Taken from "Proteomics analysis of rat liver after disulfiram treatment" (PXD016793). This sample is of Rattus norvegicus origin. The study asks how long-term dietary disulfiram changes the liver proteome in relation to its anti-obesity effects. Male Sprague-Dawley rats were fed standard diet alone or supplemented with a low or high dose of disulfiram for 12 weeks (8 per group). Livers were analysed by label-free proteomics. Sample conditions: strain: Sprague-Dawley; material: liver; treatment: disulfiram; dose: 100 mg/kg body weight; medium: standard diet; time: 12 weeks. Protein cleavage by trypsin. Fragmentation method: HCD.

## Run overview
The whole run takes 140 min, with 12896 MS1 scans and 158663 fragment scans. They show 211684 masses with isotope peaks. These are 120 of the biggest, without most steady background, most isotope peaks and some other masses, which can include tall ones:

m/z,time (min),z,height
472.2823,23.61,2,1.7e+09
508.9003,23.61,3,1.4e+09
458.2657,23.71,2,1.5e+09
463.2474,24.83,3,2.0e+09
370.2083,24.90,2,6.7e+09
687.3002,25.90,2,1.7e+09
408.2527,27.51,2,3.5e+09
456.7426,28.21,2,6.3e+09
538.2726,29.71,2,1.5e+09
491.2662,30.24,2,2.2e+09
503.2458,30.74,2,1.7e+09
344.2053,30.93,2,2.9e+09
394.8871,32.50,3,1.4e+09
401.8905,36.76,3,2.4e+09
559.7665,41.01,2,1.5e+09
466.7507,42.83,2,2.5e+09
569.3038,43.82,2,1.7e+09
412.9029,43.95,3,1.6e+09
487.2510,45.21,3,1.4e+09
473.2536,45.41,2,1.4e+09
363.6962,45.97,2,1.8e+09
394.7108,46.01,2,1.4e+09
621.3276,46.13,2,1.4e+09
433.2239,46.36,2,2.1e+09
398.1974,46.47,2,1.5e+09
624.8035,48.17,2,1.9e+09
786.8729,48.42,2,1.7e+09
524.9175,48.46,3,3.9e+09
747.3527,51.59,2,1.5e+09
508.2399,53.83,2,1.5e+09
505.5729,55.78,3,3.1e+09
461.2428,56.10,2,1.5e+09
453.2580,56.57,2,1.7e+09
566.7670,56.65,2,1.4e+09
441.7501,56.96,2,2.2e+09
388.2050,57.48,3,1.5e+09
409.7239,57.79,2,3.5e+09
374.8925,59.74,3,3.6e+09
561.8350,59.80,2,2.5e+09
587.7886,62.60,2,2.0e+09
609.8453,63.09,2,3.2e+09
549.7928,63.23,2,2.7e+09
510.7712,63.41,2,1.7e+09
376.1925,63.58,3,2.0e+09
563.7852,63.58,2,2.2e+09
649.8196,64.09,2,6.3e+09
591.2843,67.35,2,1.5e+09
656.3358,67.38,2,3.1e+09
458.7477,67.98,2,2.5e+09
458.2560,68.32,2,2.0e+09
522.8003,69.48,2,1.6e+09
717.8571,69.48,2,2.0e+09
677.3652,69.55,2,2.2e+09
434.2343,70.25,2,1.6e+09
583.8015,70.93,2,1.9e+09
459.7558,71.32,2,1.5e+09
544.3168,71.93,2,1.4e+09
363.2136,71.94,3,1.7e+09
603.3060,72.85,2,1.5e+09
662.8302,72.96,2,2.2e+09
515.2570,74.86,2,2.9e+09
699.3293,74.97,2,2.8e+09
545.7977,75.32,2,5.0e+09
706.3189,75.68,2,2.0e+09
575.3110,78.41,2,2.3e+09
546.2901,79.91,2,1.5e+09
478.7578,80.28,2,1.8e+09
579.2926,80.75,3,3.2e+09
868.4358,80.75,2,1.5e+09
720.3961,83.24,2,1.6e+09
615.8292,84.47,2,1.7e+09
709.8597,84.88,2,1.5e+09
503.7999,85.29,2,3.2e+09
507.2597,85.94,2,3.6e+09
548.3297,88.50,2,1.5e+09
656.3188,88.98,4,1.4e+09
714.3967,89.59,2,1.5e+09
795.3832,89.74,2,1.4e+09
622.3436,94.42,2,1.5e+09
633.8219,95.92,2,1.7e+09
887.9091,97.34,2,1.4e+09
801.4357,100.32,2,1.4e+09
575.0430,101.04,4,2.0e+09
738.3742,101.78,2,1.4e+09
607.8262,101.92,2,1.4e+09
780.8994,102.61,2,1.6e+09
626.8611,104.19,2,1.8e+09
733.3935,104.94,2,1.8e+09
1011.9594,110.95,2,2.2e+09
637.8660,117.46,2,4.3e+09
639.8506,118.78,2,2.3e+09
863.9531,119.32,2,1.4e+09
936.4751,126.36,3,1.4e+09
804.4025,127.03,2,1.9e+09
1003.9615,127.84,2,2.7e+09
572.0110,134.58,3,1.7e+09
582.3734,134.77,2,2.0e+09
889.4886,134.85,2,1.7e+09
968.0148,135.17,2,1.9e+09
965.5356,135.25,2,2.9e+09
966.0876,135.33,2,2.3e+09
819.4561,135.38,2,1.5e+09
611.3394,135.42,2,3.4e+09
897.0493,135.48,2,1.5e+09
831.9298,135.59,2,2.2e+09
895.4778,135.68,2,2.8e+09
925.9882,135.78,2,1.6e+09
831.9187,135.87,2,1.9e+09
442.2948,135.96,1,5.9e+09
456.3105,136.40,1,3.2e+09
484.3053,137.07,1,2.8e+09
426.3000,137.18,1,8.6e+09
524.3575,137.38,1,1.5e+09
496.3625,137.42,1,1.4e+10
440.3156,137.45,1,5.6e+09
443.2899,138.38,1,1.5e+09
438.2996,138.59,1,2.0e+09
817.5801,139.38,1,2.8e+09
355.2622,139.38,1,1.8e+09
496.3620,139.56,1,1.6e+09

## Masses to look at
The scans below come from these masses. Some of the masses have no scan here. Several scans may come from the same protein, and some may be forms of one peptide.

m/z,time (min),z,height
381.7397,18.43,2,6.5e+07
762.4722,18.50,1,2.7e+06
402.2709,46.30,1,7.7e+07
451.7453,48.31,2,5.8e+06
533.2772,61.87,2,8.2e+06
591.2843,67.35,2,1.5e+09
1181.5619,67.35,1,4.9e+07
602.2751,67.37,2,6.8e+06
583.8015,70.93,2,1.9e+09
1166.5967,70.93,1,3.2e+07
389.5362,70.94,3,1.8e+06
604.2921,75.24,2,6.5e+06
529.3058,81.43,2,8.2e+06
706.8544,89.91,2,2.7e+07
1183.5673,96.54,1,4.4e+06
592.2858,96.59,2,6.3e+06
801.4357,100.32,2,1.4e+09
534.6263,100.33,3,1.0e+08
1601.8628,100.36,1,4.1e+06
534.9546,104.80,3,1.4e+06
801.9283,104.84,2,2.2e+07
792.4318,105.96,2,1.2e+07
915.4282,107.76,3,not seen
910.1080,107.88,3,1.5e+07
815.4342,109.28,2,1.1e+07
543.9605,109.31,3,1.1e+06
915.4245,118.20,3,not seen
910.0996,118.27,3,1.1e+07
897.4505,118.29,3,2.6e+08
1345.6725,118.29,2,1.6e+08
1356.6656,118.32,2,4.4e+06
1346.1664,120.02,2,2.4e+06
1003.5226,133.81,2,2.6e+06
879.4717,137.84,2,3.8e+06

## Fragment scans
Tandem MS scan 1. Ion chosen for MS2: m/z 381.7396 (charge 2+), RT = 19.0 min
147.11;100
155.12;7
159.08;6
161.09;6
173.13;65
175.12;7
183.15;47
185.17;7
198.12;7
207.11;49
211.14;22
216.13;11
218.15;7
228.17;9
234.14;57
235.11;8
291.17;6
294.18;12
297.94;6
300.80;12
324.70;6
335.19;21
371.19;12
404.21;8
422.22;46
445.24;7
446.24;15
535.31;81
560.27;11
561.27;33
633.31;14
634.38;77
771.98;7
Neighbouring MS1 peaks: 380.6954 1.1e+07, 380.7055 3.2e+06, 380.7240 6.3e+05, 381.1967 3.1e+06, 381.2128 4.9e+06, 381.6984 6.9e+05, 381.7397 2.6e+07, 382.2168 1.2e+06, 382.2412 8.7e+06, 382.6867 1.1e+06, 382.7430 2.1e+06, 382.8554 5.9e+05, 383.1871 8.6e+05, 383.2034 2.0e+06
Likeliest peptide: KVISTSK
How sure: 98%
Matched peaks: 147.11 -> y1+, 211.14 -> b2-NH3+, 216.13 -> y2-H2O+, 228.17 -> b2+, 234.14 -> y2+, 335.19 -> y3+, 404.21 -> y4-H2O+, 422.22 -> y4+, 535.31 -> y5+, 634.38 -> y6+

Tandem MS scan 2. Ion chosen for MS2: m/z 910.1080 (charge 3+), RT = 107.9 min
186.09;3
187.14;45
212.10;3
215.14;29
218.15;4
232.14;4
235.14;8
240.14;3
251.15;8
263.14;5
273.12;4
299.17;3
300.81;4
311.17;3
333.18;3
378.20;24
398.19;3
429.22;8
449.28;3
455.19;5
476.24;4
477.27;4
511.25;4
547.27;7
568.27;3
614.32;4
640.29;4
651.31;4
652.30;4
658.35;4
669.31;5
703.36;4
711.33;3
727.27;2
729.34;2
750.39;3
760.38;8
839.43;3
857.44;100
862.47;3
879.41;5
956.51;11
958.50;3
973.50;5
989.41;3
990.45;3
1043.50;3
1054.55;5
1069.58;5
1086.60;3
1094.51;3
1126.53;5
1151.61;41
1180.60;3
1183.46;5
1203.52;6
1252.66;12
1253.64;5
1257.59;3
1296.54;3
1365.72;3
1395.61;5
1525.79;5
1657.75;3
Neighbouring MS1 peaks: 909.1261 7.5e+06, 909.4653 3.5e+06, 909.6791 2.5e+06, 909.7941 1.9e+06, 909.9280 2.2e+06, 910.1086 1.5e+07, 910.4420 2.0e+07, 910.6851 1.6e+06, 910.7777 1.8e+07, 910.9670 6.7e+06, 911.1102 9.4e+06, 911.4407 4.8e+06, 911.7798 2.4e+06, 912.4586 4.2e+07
Likeliest peptide: TIYVSGQIGM[Oxidation]DPSSGQLVPGGVAEEAK + a sodium ion in place of a proton (+21.982 Da) (site open)
How sure: 90%
Matched peaks: 186.09 -> internal GQ, 187.14 -> a2+, 212.10 -> internal PGG, 215.14 -> b2+, 218.15 -> y2+, 235.14 -> internal YV-CO, 263.14 -> internal YV, 273.12 -> internal SGQ, 299.17 -> internal GQI, 311.17 -> internal VPGG, 378.20 -> b3+, 429.22 -> y9++, 449.28 -> a4+, 476.24 -> y4+, 477.27 -> b4+, 511.25 -> internal PGGVAE, 547.27 -> y5+, 703.36 -> y7+, 760.38 -> y8+, 839.43 -> y9-H2O+, 857.44 -> y9+, 862.47 -> b8+, 956.51 -> y10+, 1069.58 -> y11+, 1126.53 -> y23++, 1203.52 -> b11+, 1257.59 -> y25++, 1525.79 -> y16+

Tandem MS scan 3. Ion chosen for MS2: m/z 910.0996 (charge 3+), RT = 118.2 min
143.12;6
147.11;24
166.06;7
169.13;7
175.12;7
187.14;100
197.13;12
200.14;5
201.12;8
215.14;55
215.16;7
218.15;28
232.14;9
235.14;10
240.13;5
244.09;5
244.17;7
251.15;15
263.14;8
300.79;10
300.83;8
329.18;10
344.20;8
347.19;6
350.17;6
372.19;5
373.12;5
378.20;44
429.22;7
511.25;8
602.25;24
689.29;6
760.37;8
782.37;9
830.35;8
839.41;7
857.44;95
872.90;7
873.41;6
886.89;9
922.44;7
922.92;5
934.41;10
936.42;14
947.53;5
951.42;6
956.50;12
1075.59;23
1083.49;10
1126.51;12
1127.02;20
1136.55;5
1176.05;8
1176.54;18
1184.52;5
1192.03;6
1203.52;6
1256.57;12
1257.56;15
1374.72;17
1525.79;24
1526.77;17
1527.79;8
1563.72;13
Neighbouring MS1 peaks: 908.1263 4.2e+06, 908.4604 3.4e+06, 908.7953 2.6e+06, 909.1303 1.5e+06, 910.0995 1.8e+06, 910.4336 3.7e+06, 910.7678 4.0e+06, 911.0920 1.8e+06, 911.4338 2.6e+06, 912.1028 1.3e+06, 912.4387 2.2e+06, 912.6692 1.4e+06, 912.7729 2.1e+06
Likeliest peptide: TIYVSGQIGMDPSSGQLVPGGVAEEAK with a calcium ion in place of two protons (+37.947 Da); the site is not settled
How sure: 40%
Matched peaks: 147.11 -> y1+, 187.14 -> a2+, 197.13 -> b2-H2O+, 200.14 -> y2-H2O+, 201.12 -> y2-NH3+, 215.14 -> b2+, 218.15 -> y2+, 235.14 -> internal YV-CO, 263.14 -> internal YV, 329.18 -> y3-H2O+, 347.19 -> y3+, 350.17 -> internal YVS, 372.19 -> y8-NH3++, 378.20 -> b3+, 429.22 -> y9++, 511.25 -> internal PGGVAE, 760.37 -> y8+, 857.44 -> y9+, 956.50 -> y10+, 1126.51 -> y23++, 1176.05 -> y24++, 1257.56 -> y25++, 1525.79 -> y16+

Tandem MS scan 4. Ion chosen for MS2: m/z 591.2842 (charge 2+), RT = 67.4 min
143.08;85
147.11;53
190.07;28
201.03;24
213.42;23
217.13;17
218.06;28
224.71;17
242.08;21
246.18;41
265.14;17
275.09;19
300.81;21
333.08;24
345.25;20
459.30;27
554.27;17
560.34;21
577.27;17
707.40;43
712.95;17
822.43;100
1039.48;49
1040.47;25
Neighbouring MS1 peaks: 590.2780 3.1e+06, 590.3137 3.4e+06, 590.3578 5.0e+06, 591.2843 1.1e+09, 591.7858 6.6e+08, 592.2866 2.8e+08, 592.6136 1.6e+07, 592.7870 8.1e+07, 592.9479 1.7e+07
Likeliest peptide: AAGC[Carbamidomethyl]DFTNVVK
How sure: 99%
Matched peaks: 143.08 -> b2+, 147.11 -> y1+, 190.07 -> internal GC[Carbamidomethyl]-CO, 218.06 -> internal GC[Carbamidomethyl], 246.18 -> y2+, 333.08 -> internal GC[Carbamidomethyl]D, 345.25 -> y3+, 459.30 -> y4+, 560.34 -> y5+, 707.40 -> y6+, 822.43 -> y7+, 1039.48 -> y9+

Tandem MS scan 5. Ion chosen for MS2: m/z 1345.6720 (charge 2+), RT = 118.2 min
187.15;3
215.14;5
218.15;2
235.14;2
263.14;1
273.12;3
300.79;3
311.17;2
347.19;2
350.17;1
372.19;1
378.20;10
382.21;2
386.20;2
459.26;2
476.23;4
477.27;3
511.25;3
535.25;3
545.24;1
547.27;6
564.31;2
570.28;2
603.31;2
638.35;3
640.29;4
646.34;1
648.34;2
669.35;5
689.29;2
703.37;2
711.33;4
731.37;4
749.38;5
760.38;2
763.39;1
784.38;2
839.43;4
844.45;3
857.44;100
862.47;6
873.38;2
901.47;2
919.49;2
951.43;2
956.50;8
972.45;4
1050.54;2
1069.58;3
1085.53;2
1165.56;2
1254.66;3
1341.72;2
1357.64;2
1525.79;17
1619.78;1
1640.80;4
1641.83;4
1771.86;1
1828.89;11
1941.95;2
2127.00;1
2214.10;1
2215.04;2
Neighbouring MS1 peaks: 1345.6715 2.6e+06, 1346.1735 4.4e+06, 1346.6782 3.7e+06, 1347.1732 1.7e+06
Compared with scan 2, this peptide measures about 37.97 Da lighter. Recurring here: that scan's y4+, y5+, y7+, y8+, y9+, y10+, y11+ and y16+. Shifted by that mass: scan 2's b11+ to 1165.56.
Likeliest peptide: TIYVSGQIGMDPSSGQLVPGGVAEEAK
How sure: 99%
Matched peaks: 187.15 -> a2+, 215.14 -> b2+, 218.15 -> y2+, 235.14 -> internal YV-CO, 263.14 -> internal YV, 273.12 -> internal SGQ, 311.17 -> internal VPGG, 347.19 -> y3+, 350.17 -> internal YVS, 372.19 -> internal VSGQ, 378.20 -> b3+, 382.21 -> internal PGGVA, 386.20 -> internal SGQI, 459.26 -> b4-H2O+, 476.23 -> y4+, 477.27 -> b4+, 511.25 -> internal PGGVAE, 547.27 -> y5+, 564.31 -> b5+, 570.28 -> internal PSSGQL, 603.31 -> b6-H2O+, 646.34 -> y6+, 703.37 -> y7+, 731.37 -> b7-H2O+, 749.38 -> b7+, 760.38 -> y8+, 763.39 -> y16++, 839.43 -> y9-H2O+, 844.45 -> b8-H2O+, 857.44 -> y9+, 862.47 -> b8+, 901.47 -> b9-H2O+, 919.49 -> b9+, 956.50 -> y10+, 1050.54 -> b10+, 1069.58 -> y11+, 1165.56 -> b11+, 1254.66 -> y13+, 1341.72 -> y14+, 1525.79 -> y16+, 1640.80 -> y17+, 1771.86 -> y18+, 1828.89 -> y19+, 1941.95 -> y20+, 2127.00 -> y22+, 2214.10 -> y23+

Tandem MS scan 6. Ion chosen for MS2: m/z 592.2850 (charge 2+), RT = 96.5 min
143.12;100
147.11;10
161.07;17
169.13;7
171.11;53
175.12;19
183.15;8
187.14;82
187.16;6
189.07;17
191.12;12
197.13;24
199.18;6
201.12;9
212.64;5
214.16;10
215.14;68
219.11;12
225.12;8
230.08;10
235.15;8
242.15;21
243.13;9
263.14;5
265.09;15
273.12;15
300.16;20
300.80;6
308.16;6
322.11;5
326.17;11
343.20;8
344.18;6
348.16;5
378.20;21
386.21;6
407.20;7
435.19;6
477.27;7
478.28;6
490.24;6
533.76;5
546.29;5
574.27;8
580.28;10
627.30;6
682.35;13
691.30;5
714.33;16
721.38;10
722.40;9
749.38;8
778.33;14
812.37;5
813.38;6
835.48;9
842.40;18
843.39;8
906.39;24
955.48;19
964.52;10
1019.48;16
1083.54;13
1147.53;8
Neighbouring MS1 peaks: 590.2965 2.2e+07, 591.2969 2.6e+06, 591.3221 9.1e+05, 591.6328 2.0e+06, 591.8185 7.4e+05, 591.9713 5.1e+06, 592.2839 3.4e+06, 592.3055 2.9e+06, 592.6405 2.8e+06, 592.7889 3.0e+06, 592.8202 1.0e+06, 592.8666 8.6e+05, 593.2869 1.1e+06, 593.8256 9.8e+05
Against scan 5, this peptide measures about 1506.77 Da lighter. Shared peaks include scan 5's b2+, b3+, b4+ and b7+. Shifted by that mass: that scan's y18+ to 265.09 (y2+ here), y19+ to 322.11 (y3+ here).
Likeliest peptide: TIYVSGQIGMD
How sure: 99%
Matched peaks: 187.14 -> a2+, 197.13 -> b2-H2O+, 215.14 -> b2+, 265.09 -> y2+, 273.12 -> internal SGQ, 322.11 -> y3+, 378.20 -> b3+, 386.21 -> internal SGQI, 435.19 -> y4+, 477.27 -> b4+, 546.29 -> b5-H2O+, 721.38 -> a7+, 749.38 -> b7+

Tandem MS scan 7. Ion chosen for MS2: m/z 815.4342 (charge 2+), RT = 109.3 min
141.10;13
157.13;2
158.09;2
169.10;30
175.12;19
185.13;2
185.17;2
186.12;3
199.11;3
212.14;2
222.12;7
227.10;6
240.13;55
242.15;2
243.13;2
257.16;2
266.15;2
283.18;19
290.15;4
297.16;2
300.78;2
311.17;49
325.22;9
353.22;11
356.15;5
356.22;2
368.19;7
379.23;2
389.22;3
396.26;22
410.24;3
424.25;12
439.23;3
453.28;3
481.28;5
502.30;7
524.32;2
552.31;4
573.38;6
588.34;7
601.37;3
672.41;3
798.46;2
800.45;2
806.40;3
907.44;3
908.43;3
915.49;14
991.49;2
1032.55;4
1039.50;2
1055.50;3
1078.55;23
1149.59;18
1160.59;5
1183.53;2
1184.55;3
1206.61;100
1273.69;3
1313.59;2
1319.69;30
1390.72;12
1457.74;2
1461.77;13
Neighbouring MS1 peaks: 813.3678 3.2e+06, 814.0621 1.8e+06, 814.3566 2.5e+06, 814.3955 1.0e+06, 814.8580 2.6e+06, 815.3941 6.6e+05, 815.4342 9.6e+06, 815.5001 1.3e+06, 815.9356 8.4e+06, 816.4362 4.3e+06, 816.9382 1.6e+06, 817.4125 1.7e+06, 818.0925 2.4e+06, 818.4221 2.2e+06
Likeliest peptide: APAAIGAYS[Formyl]QAVLVDR
How sure: 90%
Matched peaks: 141.10 -> a2+, 157.13 -> internal AI-CO, 158.09 -> y1-NH3+, 169.10 -> b2+, 175.12 -> y1+, 185.13 -> internal AI, 212.14 -> a3+, 222.12 -> b3-H2O+, 240.13 -> b3+, 242.15 -> internal AIG, 283.18 -> a4+, 290.15 -> y2+, 311.17 -> b4+, 353.22 -> internal PAAI, 389.22 -> y3+, 396.26 -> a5+, 410.24 -> internal PAAIG, 424.25 -> b5+, 453.28 -> a6+, 481.28 -> b6+, 502.30 -> y4+, 524.32 -> a7+, 552.31 -> b7+, 601.37 -> y5+, 672.41 -> y6+, 800.45 -> y7+, 915.49 -> y8+, 1078.55 -> y9+, 1149.59 -> y10+, 1206.61 -> y11+, 1319.69 -> y12+, 1461.77 -> y14+

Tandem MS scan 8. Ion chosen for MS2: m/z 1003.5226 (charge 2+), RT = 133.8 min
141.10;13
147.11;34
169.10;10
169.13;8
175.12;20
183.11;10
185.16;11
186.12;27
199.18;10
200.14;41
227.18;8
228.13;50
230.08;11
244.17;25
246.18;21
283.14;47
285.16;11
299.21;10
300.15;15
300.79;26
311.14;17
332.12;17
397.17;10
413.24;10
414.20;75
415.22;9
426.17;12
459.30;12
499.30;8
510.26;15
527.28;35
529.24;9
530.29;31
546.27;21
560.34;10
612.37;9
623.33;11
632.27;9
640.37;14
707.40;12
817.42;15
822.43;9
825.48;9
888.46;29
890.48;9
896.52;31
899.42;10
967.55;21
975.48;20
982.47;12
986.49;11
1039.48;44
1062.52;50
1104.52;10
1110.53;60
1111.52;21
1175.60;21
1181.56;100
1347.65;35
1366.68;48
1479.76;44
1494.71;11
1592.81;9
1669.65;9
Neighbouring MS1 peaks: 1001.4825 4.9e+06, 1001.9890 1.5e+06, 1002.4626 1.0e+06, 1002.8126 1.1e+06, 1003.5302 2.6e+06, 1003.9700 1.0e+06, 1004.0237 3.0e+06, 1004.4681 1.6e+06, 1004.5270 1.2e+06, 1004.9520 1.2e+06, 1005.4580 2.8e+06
Compared with scan 4, this peptide measures about 824.48 Da heavier. Recurring here: that scan's y1+, y2+, y4+, y5+, y6+, y7+ and y9+. Shifted by that mass: that scan's b2+ to 967.55 (b9+ here).
Likeliest peptide: NLGEILK[Carbamidomethyl]AAGC[Carbamidomethyl]DFTNVVK
How sure: 90%
Matched peaks: 147.11 -> y1+, 199.18 -> internal IL-CO, 200.14 -> a2+, 227.18 -> internal IL, 228.13 -> b2+, 246.18 -> y2+, 285.16 -> b3+, 299.21 -> internal LK[Carbamidomethyl], 300.15 -> internal LGE, 397.17 -> b4-NH3+, 413.24 -> internal LGEI, 414.20 -> b4+, 459.30 -> y4+, 510.26 -> b5-NH3+, 527.28 -> b5+, 560.34 -> y5+, 612.37 -> a6+, 623.33 -> b6-NH3+, 640.37 -> b6+, 707.40 -> y6+, 822.43 -> y7+, 825.48 -> b7+, 896.52 -> b8+, 967.55 -> b9+, 982.47 -> y8+, 1039.48 -> y9+, 1110.53 -> y10+, 1181.56 -> y11+, 1366.68 -> y12+, 1479.76 -> y13+

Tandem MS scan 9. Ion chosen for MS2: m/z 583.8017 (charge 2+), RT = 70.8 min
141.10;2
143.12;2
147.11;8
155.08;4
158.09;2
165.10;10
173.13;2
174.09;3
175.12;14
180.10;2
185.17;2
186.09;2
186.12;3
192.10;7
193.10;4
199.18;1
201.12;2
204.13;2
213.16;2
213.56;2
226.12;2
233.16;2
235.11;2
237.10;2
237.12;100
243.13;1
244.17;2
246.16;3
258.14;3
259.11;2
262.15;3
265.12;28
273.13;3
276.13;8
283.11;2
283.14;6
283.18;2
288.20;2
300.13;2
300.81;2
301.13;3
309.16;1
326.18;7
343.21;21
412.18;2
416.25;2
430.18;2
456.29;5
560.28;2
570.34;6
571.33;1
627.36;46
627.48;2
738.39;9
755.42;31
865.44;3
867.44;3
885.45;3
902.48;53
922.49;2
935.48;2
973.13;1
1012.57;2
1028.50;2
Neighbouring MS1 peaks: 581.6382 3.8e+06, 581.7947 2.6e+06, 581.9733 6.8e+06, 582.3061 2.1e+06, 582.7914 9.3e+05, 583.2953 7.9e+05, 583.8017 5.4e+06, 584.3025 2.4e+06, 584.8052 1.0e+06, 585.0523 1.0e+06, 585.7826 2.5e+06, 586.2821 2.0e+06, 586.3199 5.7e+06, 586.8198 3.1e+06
Likeliest peptide: TYFQGNLPAR
How sure: 99%
Matched peaks: 158.09 -> y1-NH3+, 175.12 -> y1+, 186.09 -> internal QG, 237.12 -> a2+, 246.16 -> y2+, 265.12 -> b2+, 276.13 -> internal FQ, 300.13 -> internal QGN, 326.18 -> y3-NH3+, 343.21 -> y3+, 412.18 -> b3+, 456.29 -> y4+, 570.34 -> y5+, 627.36 -> y6+, 738.39 -> y7-NH3+, 755.42 -> y7+, 902.48 -> y8+

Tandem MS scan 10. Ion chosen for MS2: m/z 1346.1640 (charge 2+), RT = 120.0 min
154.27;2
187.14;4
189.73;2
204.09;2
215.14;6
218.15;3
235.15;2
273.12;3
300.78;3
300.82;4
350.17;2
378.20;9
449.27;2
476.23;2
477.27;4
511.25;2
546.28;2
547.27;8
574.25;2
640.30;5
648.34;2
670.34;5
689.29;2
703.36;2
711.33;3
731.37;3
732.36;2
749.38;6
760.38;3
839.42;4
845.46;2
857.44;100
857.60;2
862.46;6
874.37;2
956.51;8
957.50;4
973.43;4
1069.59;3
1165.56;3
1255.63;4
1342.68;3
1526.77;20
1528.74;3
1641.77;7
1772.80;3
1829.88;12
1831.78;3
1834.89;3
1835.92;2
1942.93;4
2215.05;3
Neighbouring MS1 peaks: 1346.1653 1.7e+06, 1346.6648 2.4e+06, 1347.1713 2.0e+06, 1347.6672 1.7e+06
Compared with scan 5, the neutral mass is about 0.98 Da heavier. Shared peaks include that scan's y2+, y4+, y5+, y7+, y8+, y9+, y10+ and y11+. Moved by the same mass: scan 5's y13+ to 1255.63, y16+ to 1526.77, y17+ to 1641.77, y19+ to 1829.88, y20+ to 1942.93.
Likeliest peptide: TIYVSGQIGMDPSSGQ[Deamidated]LVPGGVAEEAK
How sure: 95%
Matched peaks: 187.14 -> a2+, 215.14 -> b2+, 218.15 -> y2+, 273.12 -> internal SGQ, 350.17 -> internal YVS, 378.20 -> b3+, 476.23 -> y4+, 477.27 -> b4+, 511.25 -> internal PGGVAE, 546.28 -> b5-H2O+, 547.27 -> y5+, 703.36 -> y7+, 731.37 -> b7-H2O+, 732.36 -> b7-NH3+, 749.38 -> b7+, 760.38 -> y8+, 839.42 -> y9-H2O+, 857.44 -> y9+, 862.46 -> b8+, 956.51 -> y10+, 1069.59 -> y11+, 1165.56 -> b11+, 1255.63 -> y13+, 1342.68 -> y14+, 1526.77 -> y16+, 1641.77 -> y17+, 1772.80 -> y18+, 1829.88 -> y19+, 1834.89 -> b18+, 1942.93 -> y20+, 2215.05 -> y23+

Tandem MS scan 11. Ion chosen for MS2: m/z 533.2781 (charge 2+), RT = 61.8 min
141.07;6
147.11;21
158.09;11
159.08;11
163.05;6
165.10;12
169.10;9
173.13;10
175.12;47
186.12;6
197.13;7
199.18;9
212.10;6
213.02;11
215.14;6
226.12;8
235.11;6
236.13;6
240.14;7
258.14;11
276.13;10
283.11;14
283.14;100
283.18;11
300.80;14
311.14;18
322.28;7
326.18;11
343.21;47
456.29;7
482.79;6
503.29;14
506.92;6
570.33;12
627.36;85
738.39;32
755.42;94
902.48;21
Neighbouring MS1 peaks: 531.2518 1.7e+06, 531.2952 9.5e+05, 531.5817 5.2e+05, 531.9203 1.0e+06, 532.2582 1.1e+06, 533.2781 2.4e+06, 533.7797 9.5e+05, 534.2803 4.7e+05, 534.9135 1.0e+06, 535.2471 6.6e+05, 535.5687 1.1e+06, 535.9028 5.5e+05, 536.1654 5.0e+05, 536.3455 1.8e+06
Against scan 9, the neutral mass is about 101.05 Da lighter. The peaks in common include scan 9's y1+, y3+, y4+, y5+, y6+, y7+ and y8+. Moved by the same mass: that scan's b3+ to 311.14 (b2+ here).
Likeliest peptide: YFQGNLPAR
How sure: 99%
Matched peaks: 158.09 -> y1-NH3+, 169.10 -> internal PA, 175.12 -> y1+, 276.13 -> internal FQ, 283.14 -> a2+, 311.14 -> b2+, 326.18 -> y3-NH3+, 343.21 -> y3+, 456.29 -> y4+, 570.33 -> y5+, 627.36 -> y6+, 738.39 -> y7-NH3+, 755.42 -> y7+, 902.48 -> y8+

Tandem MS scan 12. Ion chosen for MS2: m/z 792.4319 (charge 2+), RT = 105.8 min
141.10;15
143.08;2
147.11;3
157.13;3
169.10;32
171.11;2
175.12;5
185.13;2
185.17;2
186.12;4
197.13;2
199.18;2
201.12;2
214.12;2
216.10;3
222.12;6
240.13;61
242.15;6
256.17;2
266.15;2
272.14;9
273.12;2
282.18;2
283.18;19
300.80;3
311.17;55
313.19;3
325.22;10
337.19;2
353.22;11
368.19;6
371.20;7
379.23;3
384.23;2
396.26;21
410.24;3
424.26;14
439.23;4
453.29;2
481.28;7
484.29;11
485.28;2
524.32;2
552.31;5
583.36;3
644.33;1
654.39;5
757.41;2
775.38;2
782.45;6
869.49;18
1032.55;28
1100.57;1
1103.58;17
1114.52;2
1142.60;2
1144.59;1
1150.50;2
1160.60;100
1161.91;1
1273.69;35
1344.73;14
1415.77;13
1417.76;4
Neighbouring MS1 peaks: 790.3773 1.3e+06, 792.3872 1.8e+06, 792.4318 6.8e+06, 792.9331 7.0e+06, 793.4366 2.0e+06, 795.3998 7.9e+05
Against scan 7, this peptide measures about 46.00 Da lighter. The peaks in common include scan 7's b2+, b3+, b4+, b5+, b6+, b7+ and y1+. Moved by the same mass: that scan's y8+ to 869.49, y9+ to 1032.55, y10+ to 1103.58, y11+ to 1160.60, y12+ to 1273.69.
Likeliest peptide: APAAIGAYSQAVLVD[Dehydrated]R
How sure: 90%
Matched peaks: 141.10 -> a2+, 143.08 -> internal AA, 157.13 -> internal AI-CO, 169.10 -> b2+, 171.11 -> internal IG, 175.12 -> y1+, 185.13 -> internal AI, 216.10 -> internal SQ, 222.12 -> b3-H2O+, 240.13 -> b3+, 242.15 -> internal AIG, 256.17 -> internal AAI, 272.14 -> y2+, 283.18 -> a4+, 311.17 -> b4+, 313.19 -> internal AAIG, 353.22 -> internal PAAI, 371.20 -> y3+, 396.26 -> a5+, 410.24 -> internal PAAIG, 424.26 -> b5+, 453.29 -> a6+, 481.28 -> b6+, 484.29 -> y4+, 524.32 -> a7+, 552.31 -> b7+, 583.36 -> y5+, 654.39 -> y6+, 782.45 -> y7+, 869.49 -> y8+, 1032.55 -> y9+, 1100.57 -> b12+, 1103.58 -> y10+, 1142.60 -> y11-H2O+, 1160.60 -> y11+, 1273.69 -> y12+, 1344.73 -> y13+, 1415.77 -> y14+

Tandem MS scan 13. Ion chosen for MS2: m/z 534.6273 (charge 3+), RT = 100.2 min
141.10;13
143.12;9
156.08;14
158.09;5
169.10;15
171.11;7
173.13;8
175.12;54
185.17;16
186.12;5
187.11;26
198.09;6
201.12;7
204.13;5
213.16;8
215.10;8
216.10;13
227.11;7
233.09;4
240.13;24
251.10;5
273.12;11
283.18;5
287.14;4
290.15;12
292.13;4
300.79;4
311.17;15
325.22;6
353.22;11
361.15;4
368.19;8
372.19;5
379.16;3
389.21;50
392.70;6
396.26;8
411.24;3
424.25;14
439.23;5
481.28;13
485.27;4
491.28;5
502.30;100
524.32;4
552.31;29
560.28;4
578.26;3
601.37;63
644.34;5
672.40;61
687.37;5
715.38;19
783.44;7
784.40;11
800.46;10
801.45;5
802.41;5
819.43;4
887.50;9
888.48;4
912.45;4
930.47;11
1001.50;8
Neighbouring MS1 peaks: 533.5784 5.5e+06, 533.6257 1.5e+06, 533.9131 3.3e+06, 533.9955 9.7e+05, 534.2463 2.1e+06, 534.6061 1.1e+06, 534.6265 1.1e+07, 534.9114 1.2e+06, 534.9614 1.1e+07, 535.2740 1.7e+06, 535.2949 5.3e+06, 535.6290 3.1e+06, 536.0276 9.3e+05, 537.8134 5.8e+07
Against scan 12, the neutral mass is about 18.01 Da heavier. The peaks in common include that scan's b2+, b3+, b4+, b5+, b6+, b7+ and y1+. Shifted by that mass: that scan's y2+ to 290.15, y3+ to 389.21, y4+ to 502.30, y5+ to 601.37, y6+ to 672.40.
Likeliest peptide: APAAIGAYSQAVLVDR
How sure: 98%
Matched peaks: 141.10 -> a2+, 143.12 -> internal IG-CO, 158.09 -> y1-NH3+, 169.10 -> b2+, 171.11 -> internal IG, 175.12 -> y1+, 185.17 -> internal VL-CO, 187.11 -> internal VD-CO, 198.09 -> internal SQ-H2O, 213.16 -> internal VL, 215.10 -> internal VD, 216.10 -> internal SQ, 233.09 -> internal YS-H2O, 240.13 -> b3+, 251.10 -> internal YS, 273.12 -> y2-NH3+, 283.18 -> a4+, 287.14 -> internal SQA, 290.15 -> y2+, 292.13 -> internal GAY, 311.17 -> b4+, 353.22 -> internal PAAI, 361.15 -> internal YSQ-H2O, 372.19 -> y3-NH3+, 379.16 -> internal YSQ, 389.21 -> y3+, 396.26 -> a5+, 424.25 -> b5+, 481.28 -> b6+, 502.30 -> y4+, 524.32 -> a7+, 552.31 -> b7+, 601.37 -> y5+, 672.40 -> y6+, 715.38 -> b8+, 783.44 -> y7-NH3+, 784.40 -> b9-H2O+, 800.46 -> y7+, 802.41 -> b9+, 887.50 -> y8+, 912.45 -> b10-H2O+, 930.47 -> b10+, 1001.50 -> b11+

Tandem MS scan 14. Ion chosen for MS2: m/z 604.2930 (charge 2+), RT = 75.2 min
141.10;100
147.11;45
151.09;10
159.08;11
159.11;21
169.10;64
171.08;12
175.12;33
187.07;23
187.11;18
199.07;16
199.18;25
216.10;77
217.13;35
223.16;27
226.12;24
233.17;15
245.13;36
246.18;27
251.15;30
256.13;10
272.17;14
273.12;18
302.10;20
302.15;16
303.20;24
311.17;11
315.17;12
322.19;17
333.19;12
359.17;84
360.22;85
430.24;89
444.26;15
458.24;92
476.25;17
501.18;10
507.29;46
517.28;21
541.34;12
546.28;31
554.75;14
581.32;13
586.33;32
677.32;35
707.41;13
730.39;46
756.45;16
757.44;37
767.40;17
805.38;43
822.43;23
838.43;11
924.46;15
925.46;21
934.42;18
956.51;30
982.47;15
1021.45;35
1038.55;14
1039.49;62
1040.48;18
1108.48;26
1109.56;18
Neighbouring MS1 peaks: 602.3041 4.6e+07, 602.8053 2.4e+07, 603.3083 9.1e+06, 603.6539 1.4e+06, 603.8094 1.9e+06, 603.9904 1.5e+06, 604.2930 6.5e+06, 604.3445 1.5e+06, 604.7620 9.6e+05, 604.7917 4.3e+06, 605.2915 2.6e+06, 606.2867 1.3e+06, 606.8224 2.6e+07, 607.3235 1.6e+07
Against scan 4, this peptide measures about 26.02 Da heavier. Recurring here: that scan's y1+, y2+, y6+ and y9+. Shifted by that mass: that scan's b2+ to 169.10.
Likeliest peptide: [Delta:H(2)C(2)]-AAGC[Carbamidomethyl]DFTNVVK
How sure: 85%
Matched peaks: 141.10 -> a2+, 147.11 -> y1+, 169.10 -> b2+, 226.12 -> b3+, 246.18 -> y2+, 315.17 -> internal TNV, 501.18 -> b5+, 707.41 -> y6+, 982.47 -> y8+, 1039.49 -> y9+

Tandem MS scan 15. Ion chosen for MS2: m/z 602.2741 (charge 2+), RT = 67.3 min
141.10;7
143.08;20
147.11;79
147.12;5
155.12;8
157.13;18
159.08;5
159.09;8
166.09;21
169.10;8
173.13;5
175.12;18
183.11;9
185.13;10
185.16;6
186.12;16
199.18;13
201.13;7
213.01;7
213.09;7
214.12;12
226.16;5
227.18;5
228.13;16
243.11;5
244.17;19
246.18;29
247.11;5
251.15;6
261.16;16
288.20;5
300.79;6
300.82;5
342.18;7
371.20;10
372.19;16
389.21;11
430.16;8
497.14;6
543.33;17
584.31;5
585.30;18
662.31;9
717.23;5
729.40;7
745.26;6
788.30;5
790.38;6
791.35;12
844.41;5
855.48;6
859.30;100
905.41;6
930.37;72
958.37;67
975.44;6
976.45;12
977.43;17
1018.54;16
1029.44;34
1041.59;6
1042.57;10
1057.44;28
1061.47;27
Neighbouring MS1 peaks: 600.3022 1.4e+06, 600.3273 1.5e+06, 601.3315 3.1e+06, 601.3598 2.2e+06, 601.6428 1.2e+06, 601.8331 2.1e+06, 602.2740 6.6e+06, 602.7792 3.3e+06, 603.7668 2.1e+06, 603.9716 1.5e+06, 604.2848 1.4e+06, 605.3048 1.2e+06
Against scan 4, the neutral mass is about 21.98 Da heavier. The peaks in common include scan 4's b2+, y1+ and y2+. Shifted by that mass: that scan's y7+ to 844.41, y9+ to 1061.47.
Likeliest peptide: AAGC[Carbamidomethyl]DFTNVVK + a sodium ion in place of a proton (+21.982 Da) (site open)
How sure: 90%
Matched peaks: 143.08 -> b2+, 147.11 -> y1+, 246.18 -> y2+, 497.14 -> b5+, 745.26 -> b7+, 844.41 -> y7+, 859.30 -> b8+, 930.37 -> a9+, 958.37 -> b9+, 1029.44 -> a10+, 1057.44 -> b10+, 1061.47 -> y9+

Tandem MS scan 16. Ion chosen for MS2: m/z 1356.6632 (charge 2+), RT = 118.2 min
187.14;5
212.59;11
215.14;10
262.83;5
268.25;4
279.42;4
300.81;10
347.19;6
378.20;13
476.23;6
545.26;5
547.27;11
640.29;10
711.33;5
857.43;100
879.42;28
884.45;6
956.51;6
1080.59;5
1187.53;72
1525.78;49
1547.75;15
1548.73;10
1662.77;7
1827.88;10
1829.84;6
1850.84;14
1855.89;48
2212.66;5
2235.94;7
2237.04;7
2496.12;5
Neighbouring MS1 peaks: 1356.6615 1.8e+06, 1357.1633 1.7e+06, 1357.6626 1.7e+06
Likeliest peptide: TIYVSGQIGMDPSSGQLVPGGVAEEAK, carrying a sodium ion in place of a proton (+21.982 Da) at an undetermined site
How sure: 40%
Matched peaks: 187.14 -> a2+, 215.14 -> b2+, 347.19 -> y3+, 378.20 -> b3+, 476.23 -> y4+, 547.27 -> y5+, 857.43 -> y9+, 956.51 -> y10+, 1187.53 -> b11+, 1525.78 -> y16+, 1827.88 -> a18+, 1850.84 -> y19+, 1855.89 -> b18+

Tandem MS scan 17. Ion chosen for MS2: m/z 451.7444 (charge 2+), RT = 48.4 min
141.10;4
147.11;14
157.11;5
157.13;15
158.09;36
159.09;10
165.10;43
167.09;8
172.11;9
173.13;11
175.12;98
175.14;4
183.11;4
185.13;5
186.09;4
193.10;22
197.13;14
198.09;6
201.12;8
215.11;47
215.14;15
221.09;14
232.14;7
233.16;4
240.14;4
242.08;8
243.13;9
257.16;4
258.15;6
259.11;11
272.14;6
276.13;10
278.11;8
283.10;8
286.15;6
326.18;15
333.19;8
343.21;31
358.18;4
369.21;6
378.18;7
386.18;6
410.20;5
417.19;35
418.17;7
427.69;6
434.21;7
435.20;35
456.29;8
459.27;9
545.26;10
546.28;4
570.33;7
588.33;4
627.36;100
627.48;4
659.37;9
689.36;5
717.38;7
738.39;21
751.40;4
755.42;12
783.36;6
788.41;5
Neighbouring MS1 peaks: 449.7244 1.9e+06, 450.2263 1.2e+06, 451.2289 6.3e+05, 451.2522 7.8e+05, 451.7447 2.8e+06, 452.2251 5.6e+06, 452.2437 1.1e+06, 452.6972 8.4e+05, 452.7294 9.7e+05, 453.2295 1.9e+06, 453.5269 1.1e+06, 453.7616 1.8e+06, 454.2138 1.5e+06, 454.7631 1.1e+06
Against scan 11, this peptide measures about 163.07 Da lighter. Recurring here: that scan's y1+, y3+, y4+, y5+, y6+ and y7+.
Likeliest peptide: FQGNLPAR
How sure: 99%
Matched peaks: 157.11 -> y1-H2O+, 158.09 -> y1-NH3+, 175.12 -> y1+, 259.11 -> b2-NH3+, 276.13 -> b2+, 326.18 -> y3-NH3+, 343.21 -> y3+, 456.29 -> y4+, 570.33 -> y5+, 627.36 -> y6+, 738.39 -> y7-NH3+, 755.42 -> y7+

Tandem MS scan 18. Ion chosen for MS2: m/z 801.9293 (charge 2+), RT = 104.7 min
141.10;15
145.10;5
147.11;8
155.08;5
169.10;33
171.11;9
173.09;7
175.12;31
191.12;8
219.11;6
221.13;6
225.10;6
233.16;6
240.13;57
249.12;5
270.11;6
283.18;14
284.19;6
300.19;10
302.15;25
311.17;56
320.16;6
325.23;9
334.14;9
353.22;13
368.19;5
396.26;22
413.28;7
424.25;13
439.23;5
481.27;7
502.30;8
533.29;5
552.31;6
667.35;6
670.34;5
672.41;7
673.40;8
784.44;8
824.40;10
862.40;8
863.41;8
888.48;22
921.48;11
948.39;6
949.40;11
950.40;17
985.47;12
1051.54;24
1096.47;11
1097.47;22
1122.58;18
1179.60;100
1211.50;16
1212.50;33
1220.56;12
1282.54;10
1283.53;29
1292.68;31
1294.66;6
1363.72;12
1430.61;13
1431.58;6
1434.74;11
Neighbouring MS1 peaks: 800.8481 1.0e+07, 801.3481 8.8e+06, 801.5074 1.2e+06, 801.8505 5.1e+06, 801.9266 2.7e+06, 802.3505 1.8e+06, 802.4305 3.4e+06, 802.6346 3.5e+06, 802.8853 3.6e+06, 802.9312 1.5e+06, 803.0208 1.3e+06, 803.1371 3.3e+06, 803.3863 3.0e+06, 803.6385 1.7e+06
Compared with scan 13, this peptide measures about 0.98 Da heavier. Shared peaks include that scan's b2+, b3+, b4+, b5+, b6+, y1+, y4+ and y6+. Moved by the same mass: that scan's y8+ to 888.48.
Likeliest peptide: APAAIGAYSQ[Deamidated]AVLVDR
How sure: 95%
Matched peaks: 141.10 -> a2+, 169.10 -> b2+, 171.11 -> internal IG, 175.12 -> y1+, 240.13 -> b3+, 283.18 -> a4+, 284.19 -> internal AVL, 311.17 -> b4+, 353.22 -> internal PAAI, 396.26 -> a5+, 424.25 -> b5+, 481.27 -> b6+, 502.30 -> y4+, 672.41 -> y6+, 888.48 -> y8+, 985.47 -> b11-NH3+, 1051.54 -> y9+, 1122.58 -> y10+, 1179.60 -> y11+, 1292.68 -> y12+, 1363.72 -> y13+

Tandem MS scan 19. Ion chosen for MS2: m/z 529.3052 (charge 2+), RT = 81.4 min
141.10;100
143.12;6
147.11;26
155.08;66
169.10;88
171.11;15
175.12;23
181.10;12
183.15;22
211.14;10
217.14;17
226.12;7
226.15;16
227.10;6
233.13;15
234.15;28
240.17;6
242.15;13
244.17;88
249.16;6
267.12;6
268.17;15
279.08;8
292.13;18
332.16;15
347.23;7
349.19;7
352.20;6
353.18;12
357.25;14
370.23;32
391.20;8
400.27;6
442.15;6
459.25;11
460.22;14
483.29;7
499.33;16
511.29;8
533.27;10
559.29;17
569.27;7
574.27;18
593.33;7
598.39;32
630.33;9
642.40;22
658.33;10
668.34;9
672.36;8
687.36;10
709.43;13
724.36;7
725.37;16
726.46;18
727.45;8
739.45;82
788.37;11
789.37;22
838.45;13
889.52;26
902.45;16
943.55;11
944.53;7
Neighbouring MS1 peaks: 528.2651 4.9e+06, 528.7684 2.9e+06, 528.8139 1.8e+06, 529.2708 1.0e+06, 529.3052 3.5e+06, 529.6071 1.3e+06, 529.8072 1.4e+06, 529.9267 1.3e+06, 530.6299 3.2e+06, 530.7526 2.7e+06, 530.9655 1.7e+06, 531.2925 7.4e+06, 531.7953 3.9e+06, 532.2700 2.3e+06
Likeliest peptide: [Delta:H(2)C(2)]-AAYQVAALPK
How sure: 90%
Matched peaks: 141.10 -> a2+, 147.11 -> y1+, 169.10 -> b2+, 226.15 -> y2-H2O+, 242.15 -> internal VAA, 244.17 -> y2+, 332.16 -> b3+, 357.25 -> y3+, 391.20 -> internal YQV, 460.22 -> b4+, 499.33 -> y5+, 559.29 -> b5+, 598.39 -> y6+, 630.33 -> b6+, 709.43 -> y7-NH3+, 889.52 -> y8+

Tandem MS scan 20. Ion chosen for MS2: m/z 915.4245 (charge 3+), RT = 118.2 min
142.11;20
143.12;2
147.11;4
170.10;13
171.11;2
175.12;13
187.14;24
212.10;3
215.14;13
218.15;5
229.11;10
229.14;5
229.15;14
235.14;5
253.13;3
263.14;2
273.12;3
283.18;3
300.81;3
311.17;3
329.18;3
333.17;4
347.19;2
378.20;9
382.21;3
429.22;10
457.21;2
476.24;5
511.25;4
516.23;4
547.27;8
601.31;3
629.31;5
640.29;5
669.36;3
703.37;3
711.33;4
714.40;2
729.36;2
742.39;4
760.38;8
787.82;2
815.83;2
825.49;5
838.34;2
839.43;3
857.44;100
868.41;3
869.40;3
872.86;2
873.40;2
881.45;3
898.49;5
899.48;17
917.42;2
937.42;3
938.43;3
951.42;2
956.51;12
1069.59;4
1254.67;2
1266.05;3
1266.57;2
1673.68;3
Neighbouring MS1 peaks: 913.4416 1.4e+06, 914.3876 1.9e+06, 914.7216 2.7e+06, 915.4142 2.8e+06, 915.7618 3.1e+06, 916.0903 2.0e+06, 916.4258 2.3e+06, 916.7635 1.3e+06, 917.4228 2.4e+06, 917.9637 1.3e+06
Against scan 2, this peptide measures about 15.95 Da heavier. Recurring here: scan 2's y4+, y5+, y7+, y8+, y9+, y9++, y10+ and y11+.
Likeliest peptide: TIYVSGQIGM[Oxidation]DPSSGQLVPGGVAEEAK with a calcium ion in place of two protons (+37.947 Da); the site is not settled
How sure: 85%
Matched peaks: 147.11 -> y1+, 171.11 -> internal IG, 187.14 -> a2+, 212.10 -> internal PGG, 215.14 -> b2+, 218.15 -> y2+, 235.14 -> internal YV-CO, 263.14 -> internal YV, 273.12 -> internal SGQ, 311.17 -> internal VPGG, 329.18 -> y3-H2O+, 347.19 -> y3+, 378.20 -> b3+, 382.21 -> internal PGGVA, 429.22 -> y9++, 476.24 -> y4+, 511.25 -> internal PGGVAE, 547.27 -> y5+, 629.31 -> y6-NH3+, 703.37 -> y7+, 760.38 -> y8+, 839.43 -> y9-H2O+, 857.44 -> y9+, 956.51 -> y10+, 1069.59 -> y11+, 1254.67 -> y13+

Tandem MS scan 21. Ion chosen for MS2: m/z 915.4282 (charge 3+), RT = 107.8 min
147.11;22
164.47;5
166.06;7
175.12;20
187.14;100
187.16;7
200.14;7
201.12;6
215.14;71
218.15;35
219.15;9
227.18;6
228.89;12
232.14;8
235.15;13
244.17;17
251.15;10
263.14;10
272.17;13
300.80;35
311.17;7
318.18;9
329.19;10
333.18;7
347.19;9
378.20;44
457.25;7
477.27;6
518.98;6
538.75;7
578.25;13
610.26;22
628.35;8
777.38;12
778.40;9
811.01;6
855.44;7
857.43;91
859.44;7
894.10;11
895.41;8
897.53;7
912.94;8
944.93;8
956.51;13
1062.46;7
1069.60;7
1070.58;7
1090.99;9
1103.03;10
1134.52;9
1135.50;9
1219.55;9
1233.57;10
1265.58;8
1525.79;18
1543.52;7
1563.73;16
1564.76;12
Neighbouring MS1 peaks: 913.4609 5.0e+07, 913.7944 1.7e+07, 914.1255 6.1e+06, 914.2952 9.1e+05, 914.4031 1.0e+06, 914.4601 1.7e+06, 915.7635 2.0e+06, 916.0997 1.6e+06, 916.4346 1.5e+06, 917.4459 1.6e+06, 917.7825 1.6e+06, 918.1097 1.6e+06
Likeliest peptide: TIYVSGQIGM[Oxidation]DPSSGQLVPGGVAEEAK with a calcium ion in place of two protons (+37.947 Da); the site is not settled
How sure: 40%
Matched peaks: 147.11 -> y1+, 187.14 -> a2+, 200.14 -> y2-H2O+, 201.12 -> y2-NH3+, 215.14 -> b2+, 218.15 -> y2+, 235.15 -> internal YV-CO, 263.14 -> internal YV, 311.17 -> internal VPGG, 329.19 -> y3-H2O+, 347.19 -> y3+, 378.20 -> b3+, 477.27 -> b4+, 857.43 -> y9+, 894.10 -> parent-CH4SO+++, 956.51 -> y10+, 1069.60 -> y11+, 1090.99 -> y22++, 1134.52 -> y23++, 1233.57 -> y25-CH4SO++, 1265.58 -> y25++, 1525.79 -> y16+

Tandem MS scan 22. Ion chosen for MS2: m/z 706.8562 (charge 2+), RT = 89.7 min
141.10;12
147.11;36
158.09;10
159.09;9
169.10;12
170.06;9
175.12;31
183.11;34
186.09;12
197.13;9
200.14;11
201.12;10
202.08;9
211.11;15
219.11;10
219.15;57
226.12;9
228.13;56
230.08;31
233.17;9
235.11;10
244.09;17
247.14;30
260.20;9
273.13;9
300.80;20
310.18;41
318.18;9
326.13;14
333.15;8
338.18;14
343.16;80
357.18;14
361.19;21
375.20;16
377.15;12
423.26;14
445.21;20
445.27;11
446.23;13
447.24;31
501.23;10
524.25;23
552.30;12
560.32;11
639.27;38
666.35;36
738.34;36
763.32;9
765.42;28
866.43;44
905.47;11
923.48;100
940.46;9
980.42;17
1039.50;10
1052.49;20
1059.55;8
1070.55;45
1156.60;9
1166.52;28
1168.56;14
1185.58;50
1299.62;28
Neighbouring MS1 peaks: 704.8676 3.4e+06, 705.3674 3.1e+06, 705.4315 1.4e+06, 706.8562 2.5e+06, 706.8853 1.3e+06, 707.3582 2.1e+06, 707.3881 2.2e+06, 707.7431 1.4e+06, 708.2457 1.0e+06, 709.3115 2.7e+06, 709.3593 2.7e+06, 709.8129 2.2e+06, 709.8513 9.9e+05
Likeliest peptide: INDFGTVNEIYK
How sure: 99%
Matched peaks: 147.11 -> y1+, 183.11 -> internal TV-H2O, 200.14 -> a2+, 201.12 -> internal TV, 202.08 -> internal ND-CO, 211.11 -> b2-NH3+, 228.13 -> b2+, 230.08 -> internal ND, 244.09 -> internal NE, 310.18 -> y2+, 326.13 -> b3-NH3+, 343.16 -> b3+, 357.18 -> internal NEI, 377.15 -> internal NDF, 423.26 -> y3+, 552.30 -> y4+, 666.35 -> y5+, 765.42 -> y6+, 905.47 -> y8-H2O+, 923.48 -> y8+, 1070.55 -> y9+, 1168.56 -> y10-NH3+, 1185.58 -> y10+, 1299.62 -> y11+

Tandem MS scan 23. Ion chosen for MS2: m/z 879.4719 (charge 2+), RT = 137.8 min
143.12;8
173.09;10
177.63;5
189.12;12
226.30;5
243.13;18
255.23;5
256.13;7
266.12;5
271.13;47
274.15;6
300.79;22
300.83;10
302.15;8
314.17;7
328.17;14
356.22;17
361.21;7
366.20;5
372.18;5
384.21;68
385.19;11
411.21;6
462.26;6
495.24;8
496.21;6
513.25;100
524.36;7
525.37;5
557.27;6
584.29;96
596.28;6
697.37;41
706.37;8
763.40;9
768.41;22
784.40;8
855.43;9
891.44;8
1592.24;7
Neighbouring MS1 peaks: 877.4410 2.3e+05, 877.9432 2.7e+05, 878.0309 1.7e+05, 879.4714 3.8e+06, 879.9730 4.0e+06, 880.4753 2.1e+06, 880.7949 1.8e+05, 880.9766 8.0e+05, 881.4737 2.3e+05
Likeliest peptide: [Formyl]-IEIEAIAVQGPFTTAGL
How sure: 90%
Matched peaks: 173.09 -> internal TA, 189.12 -> y2+, 243.13 -> a2+, 271.13 -> b2+, 302.15 -> internal GPF, 314.17 -> internal IEA, 356.22 -> a3+, 361.21 -> y4+, 366.20 -> b3-H2O+, 372.18 -> internal EIE, 384.21 -> b3+, 462.26 -> y5+, 495.24 -> b4-H2O+, 513.25 -> b4+, 584.29 -> b5+, 697.37 -> b6+, 706.37 -> y7+, 763.40 -> y8+, 768.41 -> b7+

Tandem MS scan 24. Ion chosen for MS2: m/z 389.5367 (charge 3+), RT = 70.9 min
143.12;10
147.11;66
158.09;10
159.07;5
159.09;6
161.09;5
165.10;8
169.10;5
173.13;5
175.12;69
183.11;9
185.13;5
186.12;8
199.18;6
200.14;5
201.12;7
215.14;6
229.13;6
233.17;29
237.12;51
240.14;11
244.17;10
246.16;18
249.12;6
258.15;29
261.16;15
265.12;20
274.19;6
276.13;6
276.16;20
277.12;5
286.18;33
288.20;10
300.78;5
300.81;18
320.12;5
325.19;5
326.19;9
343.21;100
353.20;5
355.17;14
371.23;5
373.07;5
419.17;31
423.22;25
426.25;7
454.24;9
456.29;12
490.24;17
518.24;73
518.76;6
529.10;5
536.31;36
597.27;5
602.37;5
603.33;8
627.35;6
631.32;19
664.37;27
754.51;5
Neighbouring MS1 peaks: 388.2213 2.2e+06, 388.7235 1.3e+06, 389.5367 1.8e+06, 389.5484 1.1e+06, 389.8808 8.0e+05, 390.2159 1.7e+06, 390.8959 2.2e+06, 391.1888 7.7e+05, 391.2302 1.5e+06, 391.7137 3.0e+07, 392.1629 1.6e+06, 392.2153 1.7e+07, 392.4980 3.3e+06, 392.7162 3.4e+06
Same neutral mass as scan 9, at another charge and at about the same time. Shared peaks include that scan's b2+, y1+, y2+, y3+, y4+ and y6+.
Likeliest peptide: TYFQGNLPAR
How sure: 99%
Matched peaks: 158.09 -> y1-NH3+, 175.12 -> y1+, 229.13 -> y2-NH3+, 237.12 -> a2+, 246.16 -> y2+, 265.12 -> b2+, 326.19 -> y3-NH3+, 343.21 -> y3+, 456.29 -> y4+, 597.27 -> b5+, 627.35 -> y6+
Further peaks fit a co-eluting peptide: M[Oxidation]RDVILFEK/3 at m/z 389.55, with 147.11 -> y1+, 276.16 -> y2+, 419.17 -> b3+, 423.22 -> y3+, 518.24 -> b4+, 536.31 -> y4+, 631.32 -> b5+

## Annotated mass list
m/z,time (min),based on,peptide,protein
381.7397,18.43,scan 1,KVISTSK,Rida
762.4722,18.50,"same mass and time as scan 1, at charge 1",KVISTSK,Rida
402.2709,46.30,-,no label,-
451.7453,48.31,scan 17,FQGNLPAR,Rida
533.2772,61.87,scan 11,YFQGNLPAR,Rida
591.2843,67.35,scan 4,AAGC[Carbamidomethyl]DFTNVVK,Rida
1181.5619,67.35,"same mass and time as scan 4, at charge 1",AAGC[Carbamidomethyl]DFTNVVK,Rida
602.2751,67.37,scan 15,"AAGC[Carbamidomethyl]DFTNVVK and a sodium ion in place of a proton (+21.982 Da), position not fixed by the fragments",Rida
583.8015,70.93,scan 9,TYFQGNLPAR,Rida
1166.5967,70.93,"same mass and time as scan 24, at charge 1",TYFQGNLPAR,Rida
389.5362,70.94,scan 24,TYFQGNLPAR,Rida
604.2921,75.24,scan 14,[Delta:H(2)C(2)]-AAGC[Carbamidomethyl]DFTNVVK,Rida
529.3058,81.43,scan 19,[Delta:H(2)C(2)]-AAYQVAALPK,Rida
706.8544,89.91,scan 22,INDFGTVNEIYK,Rida
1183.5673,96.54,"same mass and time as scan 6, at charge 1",TIYVSGQIGMD,Rida
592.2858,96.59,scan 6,TIYVSGQIGMD,Rida
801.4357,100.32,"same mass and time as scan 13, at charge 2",APAAIGAYSQAVLVDR,Rida
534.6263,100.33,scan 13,APAAIGAYSQAVLVDR,Rida
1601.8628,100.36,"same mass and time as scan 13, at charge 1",APAAIGAYSQAVLVDR,Rida
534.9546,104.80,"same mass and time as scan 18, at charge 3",APAAIGAYSQ[Deamidated]AVLVDR,Rida
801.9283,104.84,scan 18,APAAIGAYSQ[Deamidated]AVLVDR,Rida
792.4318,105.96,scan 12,APAAIGAYSQAVLVD[Dehydrated]R,Rida
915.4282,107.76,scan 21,"TIYVSGQIGM[Oxidation]DPSSGQLVPGGVAEEAK, carrying a calcium ion in place of two protons (+37.947 Da) at an undetermined site (only a guess)","Rida, if the peptide is right"
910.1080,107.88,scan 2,TIYVSGQIGM[Oxidation]DPSSGQLVPGGVAEEAK with a sodium ion in place of a proton (+21.982 Da) (unlocalised),Rida
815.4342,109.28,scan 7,APAAIGAYS[Formyl]QAVLVDR,Rida
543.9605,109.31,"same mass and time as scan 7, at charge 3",APAAIGAYS[Formyl]QAVLVDR,Rida
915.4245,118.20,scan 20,TIYVSGQIGM[Oxidation]DPSSGQLVPGGVAEEAK with a calcium ion in place of two protons (+37.947 Da) (unlocalised),Rida
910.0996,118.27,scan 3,"TIYVSGQIGMDPSSGQLVPGGVAEEAK, carrying a calcium ion in place of two protons (+37.947 Da) at an undetermined site (only a guess)","Rida, if the peptide is right"
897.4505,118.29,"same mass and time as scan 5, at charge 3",TIYVSGQIGMDPSSGQLVPGGVAEEAK,Rida
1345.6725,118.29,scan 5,TIYVSGQIGMDPSSGQLVPGGVAEEAK,Rida
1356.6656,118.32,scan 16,TIYVSGQIGMDPSSGQLVPGGVAEEAK with a sodium ion in place of a proton (+21.982 Da); the site is not settled (only a guess),"Rida, if the peptide is right"
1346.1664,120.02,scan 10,TIYVSGQIGMDPSSGQ[Deamidated]LVPGGVAEEAK,Rida
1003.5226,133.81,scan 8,NLGEILK[Carbamidomethyl]AAGC[Carbamidomethyl]DFTNVVK,Rida
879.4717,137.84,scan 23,[Formyl]-IEIEAIAVQGPFTTAGL,Rida

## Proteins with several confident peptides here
- Scans 1, 2, 4, 5, 6, 7, 8, 9, 10, 11, 12, 13, 14, 15, 17, 18, 19, 20, 22, 23 and 24: 12 peptides of 2-iminobutanoate/2-iminopropanoate deaminase (Rida, P52759). These scans cover residues 7-56, 61-78, 86-117 and 121-137 of its 137 residues. Scans 3, 16 and 21 may belong here too.